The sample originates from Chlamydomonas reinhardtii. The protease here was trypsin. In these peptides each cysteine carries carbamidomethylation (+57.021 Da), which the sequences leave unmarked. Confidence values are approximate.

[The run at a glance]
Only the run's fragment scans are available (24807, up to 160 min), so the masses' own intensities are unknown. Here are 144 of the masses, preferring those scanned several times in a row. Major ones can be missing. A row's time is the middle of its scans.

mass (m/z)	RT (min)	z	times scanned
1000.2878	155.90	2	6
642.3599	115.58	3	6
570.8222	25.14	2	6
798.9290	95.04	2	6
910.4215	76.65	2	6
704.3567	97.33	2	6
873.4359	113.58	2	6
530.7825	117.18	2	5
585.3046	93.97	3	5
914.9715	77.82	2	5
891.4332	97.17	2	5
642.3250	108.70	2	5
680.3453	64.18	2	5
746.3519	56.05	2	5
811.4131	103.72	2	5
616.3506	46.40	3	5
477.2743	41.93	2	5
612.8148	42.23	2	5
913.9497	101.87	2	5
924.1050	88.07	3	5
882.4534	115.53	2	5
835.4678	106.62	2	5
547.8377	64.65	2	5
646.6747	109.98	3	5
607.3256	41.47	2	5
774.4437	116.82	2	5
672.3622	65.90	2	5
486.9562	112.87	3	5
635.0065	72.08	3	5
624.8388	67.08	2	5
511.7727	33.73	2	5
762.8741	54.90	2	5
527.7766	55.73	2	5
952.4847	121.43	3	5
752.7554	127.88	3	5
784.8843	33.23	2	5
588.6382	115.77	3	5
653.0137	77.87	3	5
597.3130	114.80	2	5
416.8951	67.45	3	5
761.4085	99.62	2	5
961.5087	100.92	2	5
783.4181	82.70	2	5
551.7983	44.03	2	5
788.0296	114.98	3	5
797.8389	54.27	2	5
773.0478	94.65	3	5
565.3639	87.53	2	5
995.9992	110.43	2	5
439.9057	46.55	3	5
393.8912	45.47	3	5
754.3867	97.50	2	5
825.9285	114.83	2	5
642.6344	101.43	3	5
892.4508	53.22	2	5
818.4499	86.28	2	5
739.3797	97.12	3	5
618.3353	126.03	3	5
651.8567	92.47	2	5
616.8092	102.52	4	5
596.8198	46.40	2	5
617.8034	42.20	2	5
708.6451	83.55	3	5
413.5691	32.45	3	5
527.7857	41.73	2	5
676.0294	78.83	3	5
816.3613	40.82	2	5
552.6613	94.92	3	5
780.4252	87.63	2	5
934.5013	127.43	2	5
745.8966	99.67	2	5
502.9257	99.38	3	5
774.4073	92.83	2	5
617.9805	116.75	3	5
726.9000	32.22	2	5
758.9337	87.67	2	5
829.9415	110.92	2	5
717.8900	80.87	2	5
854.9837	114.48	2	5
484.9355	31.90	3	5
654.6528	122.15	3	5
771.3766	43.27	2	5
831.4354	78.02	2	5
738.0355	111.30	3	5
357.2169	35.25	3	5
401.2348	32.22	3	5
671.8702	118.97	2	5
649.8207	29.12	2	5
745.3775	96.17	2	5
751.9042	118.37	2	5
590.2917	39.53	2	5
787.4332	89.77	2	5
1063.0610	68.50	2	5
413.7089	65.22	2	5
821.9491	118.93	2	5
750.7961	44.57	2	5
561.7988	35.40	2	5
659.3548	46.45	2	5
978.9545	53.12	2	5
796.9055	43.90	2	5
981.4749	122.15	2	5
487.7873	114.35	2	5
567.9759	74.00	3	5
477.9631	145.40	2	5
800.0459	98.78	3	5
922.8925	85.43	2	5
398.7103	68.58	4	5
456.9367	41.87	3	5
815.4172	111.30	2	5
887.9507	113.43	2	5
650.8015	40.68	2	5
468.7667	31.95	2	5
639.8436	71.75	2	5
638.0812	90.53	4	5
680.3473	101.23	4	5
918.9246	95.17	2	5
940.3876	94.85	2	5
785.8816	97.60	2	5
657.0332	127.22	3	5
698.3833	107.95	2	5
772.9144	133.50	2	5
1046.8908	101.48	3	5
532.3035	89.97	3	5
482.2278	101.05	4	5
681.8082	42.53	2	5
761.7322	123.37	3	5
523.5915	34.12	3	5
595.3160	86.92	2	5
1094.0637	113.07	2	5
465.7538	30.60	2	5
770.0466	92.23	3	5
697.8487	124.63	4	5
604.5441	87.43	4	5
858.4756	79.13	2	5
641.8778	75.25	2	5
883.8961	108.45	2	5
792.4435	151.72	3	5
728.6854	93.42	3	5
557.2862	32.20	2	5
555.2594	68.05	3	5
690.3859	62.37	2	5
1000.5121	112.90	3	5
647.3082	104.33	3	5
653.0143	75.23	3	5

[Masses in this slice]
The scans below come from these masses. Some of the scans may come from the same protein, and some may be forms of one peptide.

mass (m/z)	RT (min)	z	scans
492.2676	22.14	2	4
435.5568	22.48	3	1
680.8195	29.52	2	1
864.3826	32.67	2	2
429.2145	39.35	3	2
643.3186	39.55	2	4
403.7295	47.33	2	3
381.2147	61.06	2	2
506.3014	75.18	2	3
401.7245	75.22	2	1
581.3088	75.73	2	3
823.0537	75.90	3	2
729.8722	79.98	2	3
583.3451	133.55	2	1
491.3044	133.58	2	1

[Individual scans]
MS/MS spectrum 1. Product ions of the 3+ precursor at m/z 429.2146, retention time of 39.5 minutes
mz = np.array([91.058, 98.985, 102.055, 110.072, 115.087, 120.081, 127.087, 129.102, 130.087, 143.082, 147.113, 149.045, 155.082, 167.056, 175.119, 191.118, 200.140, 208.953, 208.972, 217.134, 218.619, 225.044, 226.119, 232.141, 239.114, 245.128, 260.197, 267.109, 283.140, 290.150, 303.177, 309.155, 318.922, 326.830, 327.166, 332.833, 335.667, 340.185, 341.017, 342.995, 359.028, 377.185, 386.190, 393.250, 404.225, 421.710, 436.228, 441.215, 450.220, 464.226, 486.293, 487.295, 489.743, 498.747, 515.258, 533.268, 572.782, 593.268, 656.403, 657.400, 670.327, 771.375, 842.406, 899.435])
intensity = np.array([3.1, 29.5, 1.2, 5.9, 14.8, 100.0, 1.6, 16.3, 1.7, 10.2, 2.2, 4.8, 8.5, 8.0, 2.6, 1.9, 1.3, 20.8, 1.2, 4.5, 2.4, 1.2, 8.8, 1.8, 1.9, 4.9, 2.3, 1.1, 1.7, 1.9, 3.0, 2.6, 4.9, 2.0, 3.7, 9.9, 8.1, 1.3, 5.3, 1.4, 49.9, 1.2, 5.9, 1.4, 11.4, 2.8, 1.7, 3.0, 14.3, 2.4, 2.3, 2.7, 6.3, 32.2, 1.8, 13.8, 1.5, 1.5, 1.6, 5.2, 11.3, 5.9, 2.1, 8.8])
Likeliest peptide: AAFPGATHETAGR
Confidence: firm, 99%
Source protein: Uncharacterized protein (CHLRE_17g696550v5, A0A2K3CNM3)
Ion assignments: 120.081 F immonium | 498.747 y10^2 | 115.087 a2 | 450.220 y9^2 | 533.268 y5 | 404.225 y4 | 670.327 y6 | 143.082 b2 | 332.833 y10^3 | 899.435 y9 | 226.119 int(PGA) | 155.082 int(PG) | 335.667 y6^2 | 489.743 y10-H2O^2 | 110.072 H immonium | 386.190 y7^2 | 771.375 y7 | 245.128 int(FP) | 217.134 int(FP-CO) | 327.166 int(PGAT) | 303.177 y3 | 441.215 y9-H2O^2 | 421.710 y8^2 | 175.119 y1 | 464.226 int(PGATH) | 842.406 y8 | 239.114 int(TH) | 290.150 b3 | 232.141 y2 | 515.258 b6 | 127.087 int(PG-CO) | 593.268 int(PGATHE) | 377.185 b8^2 | 102.055 E immonium | 267.109 int(HE)

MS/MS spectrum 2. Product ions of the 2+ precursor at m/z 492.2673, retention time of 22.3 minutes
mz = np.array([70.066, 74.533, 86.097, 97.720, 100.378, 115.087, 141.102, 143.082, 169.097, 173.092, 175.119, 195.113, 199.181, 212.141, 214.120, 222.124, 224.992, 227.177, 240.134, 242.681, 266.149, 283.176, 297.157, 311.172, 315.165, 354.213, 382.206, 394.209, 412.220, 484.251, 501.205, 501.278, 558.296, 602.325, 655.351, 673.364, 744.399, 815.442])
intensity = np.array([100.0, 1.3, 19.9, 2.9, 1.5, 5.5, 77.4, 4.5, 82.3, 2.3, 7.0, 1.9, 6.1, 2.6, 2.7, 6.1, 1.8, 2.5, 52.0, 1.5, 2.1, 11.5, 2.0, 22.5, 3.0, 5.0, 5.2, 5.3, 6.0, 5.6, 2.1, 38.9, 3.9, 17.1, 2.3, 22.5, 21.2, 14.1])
Likeliest peptide: PAAAATAPSAR
Confidence: good, 90%
Ion assignments: 70.066 P immonium | 169.097 b2 | 141.102 a2 | 240.134 b3 | 501.278 y5 | 673.364 y7 | 311.172 b4 | 744.399 y8 | 602.325 y6 | 815.442 y9 | 283.176 a4 | 175.119 y1 | 222.124 b3-H2O | 484.251 y5-NH3 | 115.087 int(AA-CO) | 382.206 b5 | 354.213 a5 | 143.082 int(AA) | 315.165 int(AAAT) | 214.120 int(AAA) | 212.141 a3 | 173.092 int(AT) | 655.351 y7-H2O

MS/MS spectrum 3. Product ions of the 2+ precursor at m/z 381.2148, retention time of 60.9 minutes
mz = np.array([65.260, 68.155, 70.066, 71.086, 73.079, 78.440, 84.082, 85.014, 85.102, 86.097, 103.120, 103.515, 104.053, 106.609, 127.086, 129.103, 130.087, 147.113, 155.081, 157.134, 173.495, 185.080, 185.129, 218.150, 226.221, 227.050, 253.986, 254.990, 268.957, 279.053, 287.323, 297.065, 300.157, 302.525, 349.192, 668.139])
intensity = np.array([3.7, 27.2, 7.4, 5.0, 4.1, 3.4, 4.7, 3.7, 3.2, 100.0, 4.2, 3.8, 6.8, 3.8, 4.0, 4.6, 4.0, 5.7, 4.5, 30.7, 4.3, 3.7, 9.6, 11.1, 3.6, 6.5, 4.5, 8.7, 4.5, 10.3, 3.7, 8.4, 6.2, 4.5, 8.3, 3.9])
Likeliest peptide: LALDMAK
Confidence: good, 85%
Source protein: Uncharacterized protein (CHLRE_17g696550v5, A0A2K3CNM3)
Ion assignments: 86.097 L/I immonium | 157.134 a2 | 218.150 y2 | 185.129 b2 | 349.192 y3 | 104.053 M immonium | 300.157 int(ALD) | 147.113 y1 | 84.082 K-NH3 immonium | 129.103 y1-H2O | 130.087 y1-NH3

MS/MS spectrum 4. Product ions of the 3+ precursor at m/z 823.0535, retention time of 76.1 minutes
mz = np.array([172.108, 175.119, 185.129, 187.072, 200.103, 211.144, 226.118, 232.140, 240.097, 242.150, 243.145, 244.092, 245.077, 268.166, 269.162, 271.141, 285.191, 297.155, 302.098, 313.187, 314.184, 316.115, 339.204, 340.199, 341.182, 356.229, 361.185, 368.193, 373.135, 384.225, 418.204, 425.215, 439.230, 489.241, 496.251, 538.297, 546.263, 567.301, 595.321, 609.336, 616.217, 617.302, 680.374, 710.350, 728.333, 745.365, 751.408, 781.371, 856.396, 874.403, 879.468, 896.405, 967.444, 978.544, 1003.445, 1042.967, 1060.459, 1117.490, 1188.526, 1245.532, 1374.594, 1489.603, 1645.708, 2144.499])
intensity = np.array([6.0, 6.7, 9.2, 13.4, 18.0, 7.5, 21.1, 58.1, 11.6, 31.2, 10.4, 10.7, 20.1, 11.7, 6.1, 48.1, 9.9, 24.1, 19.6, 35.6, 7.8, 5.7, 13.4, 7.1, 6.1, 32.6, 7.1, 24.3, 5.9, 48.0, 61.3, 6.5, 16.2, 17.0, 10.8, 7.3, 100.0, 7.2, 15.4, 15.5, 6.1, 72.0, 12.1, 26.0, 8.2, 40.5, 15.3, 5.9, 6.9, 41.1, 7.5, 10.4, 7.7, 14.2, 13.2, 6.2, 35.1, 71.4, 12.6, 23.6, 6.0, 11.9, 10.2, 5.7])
Likeliest peptide: ALGAAPGAAAAGVDEGAGGEEQAGAGEGR
Confidence: firm, 99%
Source protein: Uncharacterized protein (CHLRE_17g696550v5, A0A2K3CNM3)
Ion assignments: 546.263 y6 | 617.302 y7 | 1117.490 y12 | 418.204 y4 | 232.140 y2 | 271.141 int(GAAA) | 384.225 b5 | 874.403 y9 | 745.365 y8 | 313.187 b4 | 1060.459 y11 | 356.229 a5 | 242.150 b3 | 368.193 int(PGAAA) | 297.155 int(GAAP) | 226.118 int(APG) | 245.077 int(DE) | 302.098 int(DEG) | 200.103 int(QA) | 489.241 y5 | 439.230 int(PGAAAA) | 609.336 b8 | 751.408 b10 | 978.544 b13 | 187.072 int(EG) | 1003.445 y10 | 1188.526 y13 | 680.374 b9 | 244.092 int(GGE) | 1645.708 y18 | 285.191 a4 | 185.129 b2 | 728.333 y8-NH3 | 879.468 b12 | 538.297 b7 | 361.185 y3 | 856.396 y9-H2O | 175.119 y1 | 172.108 int(QA-CO) | 1374.594 y15 | 373.135 int(DEGA) | 316.115 int(GEE)

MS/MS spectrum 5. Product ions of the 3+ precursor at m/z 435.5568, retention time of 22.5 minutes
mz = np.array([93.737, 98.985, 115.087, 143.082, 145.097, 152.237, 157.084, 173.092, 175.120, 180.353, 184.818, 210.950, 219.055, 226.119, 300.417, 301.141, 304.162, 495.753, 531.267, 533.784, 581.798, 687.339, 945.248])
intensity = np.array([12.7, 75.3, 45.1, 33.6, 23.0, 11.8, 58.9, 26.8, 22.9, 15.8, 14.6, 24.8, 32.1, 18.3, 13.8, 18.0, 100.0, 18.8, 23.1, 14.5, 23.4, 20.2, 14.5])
Likeliest peptide: AATATAGVSRDER
Confidence: good, 90%
Source protein: CRM domain-containing protein (CHLRE_14g625901v5, A0A2K3CYB2)
Ion assignments: 304.162 y2 | 115.087 a2 | 143.082 b2 | 173.092 int(AT) | 581.798 y11^2 | 531.267 y10^2 | 145.097 int(AT-CO) | 175.120 y1 | 495.753 y9^2 | 226.119 b3-H2O

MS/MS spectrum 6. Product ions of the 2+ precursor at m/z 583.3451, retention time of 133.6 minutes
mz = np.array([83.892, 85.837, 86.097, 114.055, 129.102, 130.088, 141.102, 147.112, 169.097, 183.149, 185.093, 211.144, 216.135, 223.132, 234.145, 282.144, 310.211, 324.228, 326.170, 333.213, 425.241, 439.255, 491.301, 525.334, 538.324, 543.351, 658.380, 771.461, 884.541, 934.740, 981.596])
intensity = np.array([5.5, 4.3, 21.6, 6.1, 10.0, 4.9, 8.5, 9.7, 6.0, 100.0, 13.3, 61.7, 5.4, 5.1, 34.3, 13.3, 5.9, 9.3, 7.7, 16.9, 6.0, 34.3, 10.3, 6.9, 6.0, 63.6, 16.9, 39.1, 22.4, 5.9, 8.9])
Likeliest peptide: [+42.0106]-AAPLLDPLVSK
Confidence: firm, 99%
Source protein: Uncharacterized protein (CHLRE_17g696550v5, A0A2K3CNM3)
Ion assignments: 183.149 int(PL-CO) | 543.351 y5 | 211.144 int(PL) | 771.461 y7 | 439.255 int(PLLD) | 234.145 y2 | 884.541 y8 | 86.097 L/I immonium | 658.380 y6 | 333.213 y3 | 282.144 b3 | 185.093 b2 | 491.301 y9^2 | 129.102 y1-H2O | 147.112 y1 | 324.228 int(PLL) | 981.596 y9 | 141.102 int(AP-CO) | 326.170 int(LDP) | 525.334 y5-H2O | 114.055 b1 | 425.241 int(DPLV) | 169.097 int(AP) | 310.211 int(PLV) | 216.135 y2-H2O | 130.088 y1-NH3

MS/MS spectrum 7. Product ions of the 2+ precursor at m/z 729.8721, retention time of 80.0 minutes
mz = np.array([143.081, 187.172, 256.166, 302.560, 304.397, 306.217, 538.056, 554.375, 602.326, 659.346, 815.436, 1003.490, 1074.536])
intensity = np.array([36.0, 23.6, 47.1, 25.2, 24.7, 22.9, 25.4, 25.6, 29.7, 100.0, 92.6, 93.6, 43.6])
Likeliest peptide: AALEAGMGVGGEVAAR
Confidence: good, 90%
Source protein: Uncharacterized protein (CHLRE_17g696550v5, A0A2K3CNM3)
Ion assignments: 659.346 y7 | 1003.490 y11 | 815.436 y9 | 256.166 b3 | 1074.536 y12 | 143.081 b2 | 602.326 y6

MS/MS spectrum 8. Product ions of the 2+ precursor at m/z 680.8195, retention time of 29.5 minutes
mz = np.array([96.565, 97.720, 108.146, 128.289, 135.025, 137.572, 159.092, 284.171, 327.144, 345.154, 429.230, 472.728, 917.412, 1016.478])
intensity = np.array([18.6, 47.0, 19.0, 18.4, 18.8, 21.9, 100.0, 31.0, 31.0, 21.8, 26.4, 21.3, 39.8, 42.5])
Likeliest peptide: GTWVCETDKHK
Confidence: good, 90%
Source protein: Uncharacterized protein (CHLRE_09g395350v5, A0A2K3DD83)
Ion assignments: 159.092 W immonium | 1016.478 y8 | 917.412 y7 | 284.171 y2 | 327.144 b3-H2O | 345.154 b3

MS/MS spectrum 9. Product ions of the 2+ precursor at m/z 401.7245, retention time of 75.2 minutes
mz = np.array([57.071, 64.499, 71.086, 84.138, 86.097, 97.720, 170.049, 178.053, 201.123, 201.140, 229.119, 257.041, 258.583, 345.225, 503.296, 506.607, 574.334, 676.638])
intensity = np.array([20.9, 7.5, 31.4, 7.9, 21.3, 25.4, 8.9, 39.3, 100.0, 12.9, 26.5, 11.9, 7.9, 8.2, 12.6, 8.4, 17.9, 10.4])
Likeliest peptide: DLASALGR
Confidence: fair, 70%
Source protein: CRM domain-containing protein (CHLRE_14g625901v5, A0A2K3CYB2), if the peptide is right
Ion assignments: 201.123 a2 | 229.119 b2 | 86.097 L/I immonium | 574.334 y6 | 503.296 y5 | 345.225 y3

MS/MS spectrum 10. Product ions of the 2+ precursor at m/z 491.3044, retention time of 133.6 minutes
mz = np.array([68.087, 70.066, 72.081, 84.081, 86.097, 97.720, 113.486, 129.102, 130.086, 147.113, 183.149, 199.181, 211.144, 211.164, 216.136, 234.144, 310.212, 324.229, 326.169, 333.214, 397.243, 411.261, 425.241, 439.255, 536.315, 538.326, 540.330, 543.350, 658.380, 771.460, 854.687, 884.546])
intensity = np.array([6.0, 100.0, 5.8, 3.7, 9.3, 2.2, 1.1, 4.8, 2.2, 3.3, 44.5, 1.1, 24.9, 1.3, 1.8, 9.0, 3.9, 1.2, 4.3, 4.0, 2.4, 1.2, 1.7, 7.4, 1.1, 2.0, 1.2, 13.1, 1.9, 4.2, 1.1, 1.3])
Relative to scan 6, this peptide measures about 184.08 Da lighter. Shared peaks include that scan's y1, y2, y3, y5, y6, y7 and y8.
Likeliest peptide: PLLDPLVSK
Confidence: firm, 99%
Source protein: Uncharacterized protein (CHLRE_17g696550v5, A0A2K3CNM3)
Ion assignments: 70.066 P immonium | 183.149 a2 | 211.144 b2 | 543.350 y5 | 86.097 L/I immonium | 234.144 y2 | 439.255 b4 | 72.081 V immonium | 129.102 y1-H2O | 326.169 int(LDP) | 771.460 y7 | 333.214 y3 | 310.212 int(PLV) | 84.081 K-NH3 immonium | 147.113 y1 | 397.243 int(PLVS) | 130.086 y1-NH3 | 658.380 y6 | 216.136 y2-H2O | 425.241 int(DPLV) | 884.546 y8 | 324.229 b3 | 411.261 a4 | 536.315 b5

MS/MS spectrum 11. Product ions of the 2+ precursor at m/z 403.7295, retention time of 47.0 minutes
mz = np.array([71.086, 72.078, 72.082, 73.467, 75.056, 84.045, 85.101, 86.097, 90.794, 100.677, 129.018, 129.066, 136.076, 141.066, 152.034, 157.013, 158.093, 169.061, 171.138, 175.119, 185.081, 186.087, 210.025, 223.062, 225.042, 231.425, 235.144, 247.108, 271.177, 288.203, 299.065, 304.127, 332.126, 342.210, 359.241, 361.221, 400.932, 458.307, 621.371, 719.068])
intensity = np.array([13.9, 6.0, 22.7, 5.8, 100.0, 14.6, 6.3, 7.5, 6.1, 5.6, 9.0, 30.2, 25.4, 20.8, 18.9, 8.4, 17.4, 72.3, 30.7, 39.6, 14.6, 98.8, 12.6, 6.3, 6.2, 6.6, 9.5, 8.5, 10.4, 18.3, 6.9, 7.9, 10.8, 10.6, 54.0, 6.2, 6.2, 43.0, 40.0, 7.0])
Likeliest peptide: GQYVALR
Confidence: good, 90%
Source protein: Uncharacterized protein (CHLRE_09g395350v5, A0A2K3DD83)
Ion assignments: 186.087 b2 | 169.061 b2-NH3 | 359.241 y3 | 458.307 y4 | 621.371 y5 | 175.119 y1 | 136.076 Y immonium | 72.082 V immonium | 288.203 y2 | 158.093 a2 | 84.045 Q-NH3 immonium | 332.126 b3-NH3 | 342.210 y3-NH3 | 271.177 y2-NH3 | 86.097 L/I immonium

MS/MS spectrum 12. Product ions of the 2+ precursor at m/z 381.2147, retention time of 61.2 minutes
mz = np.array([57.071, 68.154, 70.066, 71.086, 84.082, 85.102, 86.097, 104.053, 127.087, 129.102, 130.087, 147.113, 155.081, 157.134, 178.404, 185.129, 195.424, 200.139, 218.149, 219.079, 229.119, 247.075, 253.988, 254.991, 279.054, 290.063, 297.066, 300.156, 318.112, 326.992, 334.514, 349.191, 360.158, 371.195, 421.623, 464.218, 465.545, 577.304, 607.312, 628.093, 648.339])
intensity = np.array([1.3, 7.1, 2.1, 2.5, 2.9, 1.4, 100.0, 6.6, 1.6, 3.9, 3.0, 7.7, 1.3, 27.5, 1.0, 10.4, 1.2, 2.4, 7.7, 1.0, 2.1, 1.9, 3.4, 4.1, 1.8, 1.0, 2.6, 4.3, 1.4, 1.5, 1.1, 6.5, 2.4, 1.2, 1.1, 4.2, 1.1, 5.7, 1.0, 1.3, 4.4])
The same precursor as scan 3 and at about the same time. The peaks in common include that scan's b2, y1, y2 and y3.
Likeliest peptide: LALDMAK
Confidence: firm, 99%
Source protein: Uncharacterized protein (CHLRE_17g696550v5, A0A2K3CNM3)
Ion assignments: 86.097 L/I immonium | 157.134 a2 | 185.129 b2 | 218.149 y2 | 147.113 y1 | 104.053 M immonium | 349.191 y3 | 577.304 y5 | 648.339 y6 | 300.156 int(ALD) | 464.218 y4 | 129.102 y1-H2O | 130.087 y1-NH3 | 84.082 K-NH3 immonium | 200.139 y2-H2O | 360.158 int(LDM) | 229.119 int(LD) | 247.075 int(DM) | 318.112 int(DMA) | 219.079 int(DM-CO)

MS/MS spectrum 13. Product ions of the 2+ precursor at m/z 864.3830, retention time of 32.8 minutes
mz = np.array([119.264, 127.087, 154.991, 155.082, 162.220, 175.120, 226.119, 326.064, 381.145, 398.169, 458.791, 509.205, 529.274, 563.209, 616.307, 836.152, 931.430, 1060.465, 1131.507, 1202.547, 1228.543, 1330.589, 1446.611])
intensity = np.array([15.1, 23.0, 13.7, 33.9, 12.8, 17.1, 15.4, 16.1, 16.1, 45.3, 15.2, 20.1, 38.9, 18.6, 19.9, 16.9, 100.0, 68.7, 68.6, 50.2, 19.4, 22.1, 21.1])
Likeliest peptide: GPQDQAAEGGGGSSPQER
Confidence: firm, 99%
Source protein: CRM domain-containing protein (CHLRE_14g625901v5, A0A2K3CYB2)
Ion assignments: 931.430 y10 | 1060.465 y11 | 1131.507 y12 | 1202.547 y13 | 398.169 b4 | 529.274 y4 | 155.082 b2 | 127.087 a2 | 1330.589 y14 | 509.205 b5-NH3 | 616.307 y5 | 175.120 y1 | 381.145 b4-NH3 | 226.119 int(PQ)

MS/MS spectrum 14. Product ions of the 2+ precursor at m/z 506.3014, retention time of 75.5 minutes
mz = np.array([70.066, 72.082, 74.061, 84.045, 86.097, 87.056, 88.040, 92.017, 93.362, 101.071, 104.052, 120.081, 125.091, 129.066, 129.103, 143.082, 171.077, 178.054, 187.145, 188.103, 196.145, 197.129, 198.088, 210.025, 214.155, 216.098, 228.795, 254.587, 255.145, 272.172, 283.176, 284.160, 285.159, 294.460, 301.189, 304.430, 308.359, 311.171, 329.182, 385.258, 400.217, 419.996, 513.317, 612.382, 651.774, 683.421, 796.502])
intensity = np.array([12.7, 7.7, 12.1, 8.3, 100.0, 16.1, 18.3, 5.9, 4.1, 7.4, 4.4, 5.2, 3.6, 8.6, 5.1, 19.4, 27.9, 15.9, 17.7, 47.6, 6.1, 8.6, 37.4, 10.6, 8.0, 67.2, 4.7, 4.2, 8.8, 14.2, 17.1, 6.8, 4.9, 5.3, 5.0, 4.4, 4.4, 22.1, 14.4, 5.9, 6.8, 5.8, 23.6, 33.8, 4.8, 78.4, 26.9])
Likeliest peptide: NTIAVQLPR
Confidence: firm, 99%
Source protein: Uncharacterized protein (CHLRE_17g696550v5, A0A2K3CNM3)
Ion assignments: 86.097 L/I immonium | 683.421 y6 | 216.098 b2 | 188.103 a2 | 198.088 b2-H2O | 612.382 y5 | 796.502 y7 | 513.317 y4 | 311.171 b3-H2O | 87.056 a1 | 329.182 b3 | 272.172 y2 | 70.066 P immonium | 74.061 T immonium | 255.145 y2-NH3 | 84.045 Q-NH3 immonium | 72.082 V immonium | 101.071 Q immonium | 400.217 b4 | 385.258 y3 | 301.189 a3

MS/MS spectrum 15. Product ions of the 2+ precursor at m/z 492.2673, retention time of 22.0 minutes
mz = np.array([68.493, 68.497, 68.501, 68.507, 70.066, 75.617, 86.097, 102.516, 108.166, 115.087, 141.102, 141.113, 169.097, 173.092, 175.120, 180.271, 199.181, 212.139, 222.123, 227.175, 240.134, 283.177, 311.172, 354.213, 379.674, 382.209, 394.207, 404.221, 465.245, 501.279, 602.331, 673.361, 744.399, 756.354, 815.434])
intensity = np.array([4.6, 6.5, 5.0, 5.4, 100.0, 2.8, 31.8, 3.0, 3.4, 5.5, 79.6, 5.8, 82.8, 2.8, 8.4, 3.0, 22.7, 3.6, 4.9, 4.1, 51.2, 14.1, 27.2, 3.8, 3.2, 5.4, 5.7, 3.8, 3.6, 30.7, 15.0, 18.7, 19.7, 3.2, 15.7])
The same precursor as scan 2 and at about the same time. Recurring here: scan 2's b4, b5, y1, y5, y6, y7, y8 and y9.
Likeliest peptide: PAAAATAPSAR
Confidence: good, 90%
Ion assignments: 70.066 P immonium | 169.097 b2 | 141.102 a2 | 240.134 b3 | 501.279 y5 | 311.172 b4 | 744.399 y8 | 673.361 y7 | 815.434 y9 | 602.331 y6 | 283.177 a4 | 175.120 y1 | 382.209 b5 | 222.123 b3-H2O | 354.213 a5 | 212.139 a3 | 465.245 b6-H2O | 173.092 int(AT)

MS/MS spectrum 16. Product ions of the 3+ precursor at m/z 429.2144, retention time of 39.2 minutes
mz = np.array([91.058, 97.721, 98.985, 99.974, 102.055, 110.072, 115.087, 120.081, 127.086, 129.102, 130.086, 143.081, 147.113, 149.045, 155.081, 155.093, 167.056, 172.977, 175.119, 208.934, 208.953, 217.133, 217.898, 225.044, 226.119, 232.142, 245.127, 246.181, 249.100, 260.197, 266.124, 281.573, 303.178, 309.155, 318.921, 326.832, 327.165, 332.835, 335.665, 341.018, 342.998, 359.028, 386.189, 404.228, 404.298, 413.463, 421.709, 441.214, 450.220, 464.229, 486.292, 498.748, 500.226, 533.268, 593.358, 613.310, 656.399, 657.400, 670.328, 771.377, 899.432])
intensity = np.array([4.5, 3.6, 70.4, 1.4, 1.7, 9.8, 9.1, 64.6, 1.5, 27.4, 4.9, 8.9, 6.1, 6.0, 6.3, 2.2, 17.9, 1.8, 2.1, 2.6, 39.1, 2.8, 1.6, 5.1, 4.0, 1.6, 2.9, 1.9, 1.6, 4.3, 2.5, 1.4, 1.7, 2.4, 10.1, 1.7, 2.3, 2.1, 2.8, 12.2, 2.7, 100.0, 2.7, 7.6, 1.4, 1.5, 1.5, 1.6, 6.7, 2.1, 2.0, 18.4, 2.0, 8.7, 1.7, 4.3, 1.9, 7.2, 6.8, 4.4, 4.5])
Same precursor as scan 1 and at about the same time. Recurring here: that scan's y6^2, y7, y7^2, y8^2, y9, y9^2, y10^2 and y10^3.
Likeliest peptide: AAFPGATHETAGR
Confidence: firm, 99%
Source protein: Uncharacterized protein (CHLRE_17g696550v5, A0A2K3CNM3)
Ion assignments: 120.081 F immonium | 498.748 y10^2 | 110.072 H immonium | 115.087 a2 | 143.081 b2 | 533.268 y5 | 404.228 y4 | 670.328 y6 | 450.220 y9^2 | 899.432 y9 | 771.377 y7 | 226.119 int(PGA) | 335.665 y6^2 | 386.189 y7^2 | 327.165 int(PGAT) | 175.119 y1 | 464.229 int(PGATH) | 332.835 y10^3 | 303.178 y3 | 102.055 E immonium | 441.214 y9-H2O^2 | 232.142 y2 | 421.709 y8^2

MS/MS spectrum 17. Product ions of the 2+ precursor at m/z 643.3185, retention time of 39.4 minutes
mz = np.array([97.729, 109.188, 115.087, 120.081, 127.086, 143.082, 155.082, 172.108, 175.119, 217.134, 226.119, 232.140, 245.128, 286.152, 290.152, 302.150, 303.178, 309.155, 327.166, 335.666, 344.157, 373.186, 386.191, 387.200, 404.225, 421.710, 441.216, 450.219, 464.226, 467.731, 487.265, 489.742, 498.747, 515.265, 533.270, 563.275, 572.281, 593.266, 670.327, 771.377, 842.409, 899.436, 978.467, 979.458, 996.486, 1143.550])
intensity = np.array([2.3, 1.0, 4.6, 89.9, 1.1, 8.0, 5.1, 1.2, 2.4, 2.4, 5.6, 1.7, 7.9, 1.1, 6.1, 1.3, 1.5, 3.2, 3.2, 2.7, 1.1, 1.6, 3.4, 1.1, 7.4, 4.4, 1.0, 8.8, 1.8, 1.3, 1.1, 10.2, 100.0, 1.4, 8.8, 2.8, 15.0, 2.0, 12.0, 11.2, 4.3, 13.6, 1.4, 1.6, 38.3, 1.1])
Same neutral mass as scan 1, in a different charge state and at about the same time. The peaks in common include that scan's y6^2, y7, y7^2, y8, y8^2, y9, y9^2 and y10^2.
Likeliest peptide: AAFPGATHETAGR
Confidence: firm, 99%
Source protein: Uncharacterized protein (CHLRE_17g696550v5, A0A2K3CNM3)
Ion assignments: 498.747 y10^2 | 120.081 F immonium | 996.486 y10 | 572.281 y11^2 | 899.436 y9 | 670.327 y6 | 771.377 y7 | 489.742 y10-H2O^2 | 450.219 y9^2 | 533.270 y5 | 143.082 b2 | 245.128 int(FP) | 404.225 y4 | 290.152 b3 | 226.119 int(PGA) | 155.082 int(PG) | 115.087 a2 | 421.710 y8^2 | 842.409 y8 | 386.191 y7^2 | 327.166 int(PGAT) | 563.275 y11-H2O^2 | 335.666 y6^2 | 175.119 y1 | 217.134 int(FP-CO) | 593.266 int(PGATHE) | 464.226 int(PGATH) | 232.140 y2 | 373.186 int(AFPG) | 979.458 y10-NH3 | 303.178 y3 | 978.467 y10-H2O | 515.265 b6 | 302.150 int(FPG) | 1143.550 y11 | 286.152 y3-NH3 | 127.086 int(PG-CO) | 487.265 a6 | 387.200 b4 | 441.216 y9-H2O^2

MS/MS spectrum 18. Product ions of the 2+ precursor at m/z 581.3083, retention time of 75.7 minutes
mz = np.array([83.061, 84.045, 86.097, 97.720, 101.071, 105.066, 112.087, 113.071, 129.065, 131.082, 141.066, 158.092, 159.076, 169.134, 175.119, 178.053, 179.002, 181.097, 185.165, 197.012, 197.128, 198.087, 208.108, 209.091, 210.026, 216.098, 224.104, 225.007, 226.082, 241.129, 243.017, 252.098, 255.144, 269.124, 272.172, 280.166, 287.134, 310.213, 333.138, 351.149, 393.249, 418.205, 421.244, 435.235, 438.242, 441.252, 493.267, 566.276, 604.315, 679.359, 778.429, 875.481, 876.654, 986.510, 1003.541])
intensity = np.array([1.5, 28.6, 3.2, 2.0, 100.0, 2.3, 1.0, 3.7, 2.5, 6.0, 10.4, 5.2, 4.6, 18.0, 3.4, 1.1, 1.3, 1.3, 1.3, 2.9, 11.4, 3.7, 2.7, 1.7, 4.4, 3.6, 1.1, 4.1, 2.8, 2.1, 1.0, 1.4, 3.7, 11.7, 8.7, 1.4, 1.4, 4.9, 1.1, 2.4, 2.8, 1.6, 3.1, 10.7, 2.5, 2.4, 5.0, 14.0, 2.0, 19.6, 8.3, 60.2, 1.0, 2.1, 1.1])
Likeliest peptide: ASQPVLMYPR
Confidence: firm, 99%
Source protein: Uncharacterized protein (CHLRE_17g696550v5, A0A2K3CNM3)
Ion assignments: 101.071 Q immonium | 875.481 y7 | 84.045 Q-NH3 immonium | 679.359 y5 | 169.134 int(PV-CO) | 566.276 y4 | 269.124 b3-H2O | 197.128 int(PV) | 435.235 y3 | 141.066 b2-H2O | 272.172 y2 | 778.429 y6 | 131.082 a2 | 158.092 y1-NH3 | 310.213 int(PVL) | 159.076 b2 | 198.087 int(SQ-H2O) | 255.144 y2-NH3 | 216.098 int(SQ) | 175.119 y1 | 86.097 L/I immonium | 438.242 y7^2 | 441.252 int(PVLM) | 986.510 y8-NH3 | 604.315 int(PVLMY) | 418.205 y3-NH3 | 287.134 b3 | 1003.541 y8 | 112.087 R-NH3 immonium

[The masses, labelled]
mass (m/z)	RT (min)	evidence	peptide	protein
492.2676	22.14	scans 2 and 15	PAAAATAPSAR	-
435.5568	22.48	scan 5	AATATAGVSRDER	CRM domain-containing protein (A0A2K3CYB2)
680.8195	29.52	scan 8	GTWVCETDKHK	Uncharacterized protein (A0A2K3DD83)
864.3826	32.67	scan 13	GPQDQAAEGGGGSSPQER	CRM domain-containing protein (A0A2K3CYB2)
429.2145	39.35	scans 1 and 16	AAFPGATHETAGR	Uncharacterized protein (A0A2K3CNM3)
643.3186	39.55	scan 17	AAFPGATHETAGR	Uncharacterized protein (A0A2K3CNM3)
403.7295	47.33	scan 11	GQYVALR	Uncharacterized protein (A0A2K3DD83)
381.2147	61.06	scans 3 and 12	LALDMAK	Uncharacterized protein (A0A2K3CNM3)
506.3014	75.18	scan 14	NTIAVQLPR	Uncharacterized protein (A0A2K3CNM3)
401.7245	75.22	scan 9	DLASALGR (uncertain)	CRM domain-containing protein (A0A2K3CYB2), if the peptide is right
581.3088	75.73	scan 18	ASQPVLMYPR	Uncharacterized protein (A0A2K3CNM3)
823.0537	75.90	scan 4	ALGAAPGAAAAGVDEGAGGEEQAGAGEGR	Uncharacterized protein (A0A2K3CNM3)
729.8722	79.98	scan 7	AALEAGMGVGGEVAAR	Uncharacterized protein (A0A2K3CNM3)
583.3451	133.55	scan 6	[+42.0106]-AAPLLDPLVSK	Uncharacterized protein (A0A2K3CNM3)
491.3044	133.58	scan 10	PLLDPLVSK	Uncharacterized protein (A0A2K3CNM3)

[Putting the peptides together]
- Scans 1, 3, 4, 6, 7, 10, 12, 14, 16, 17 and 18: 8 peptides of Uncharacterized protein (CHLRE_17g696550v5, A0A2K3CNM3). These scans cover residues 2-12, 29-50, 111-117, 214-223, 315-330 and 373-401 of its 412 residues.
- Scans 5 and 13: 2 peptides of CRM domain-containing protein (CHLRE_14g625901v5, A0A2K3CYB2). These scans cover residues 240-257 and 481-493 of its 588 residues. Scan 9 may belong here too.
- Scans 8 and 11: 2 peptides of Uncharacterized protein (CHLRE_09g395350v5, A0A2K3DD83). These scans cover residues 35-41 and 82-92 of its 111 residues.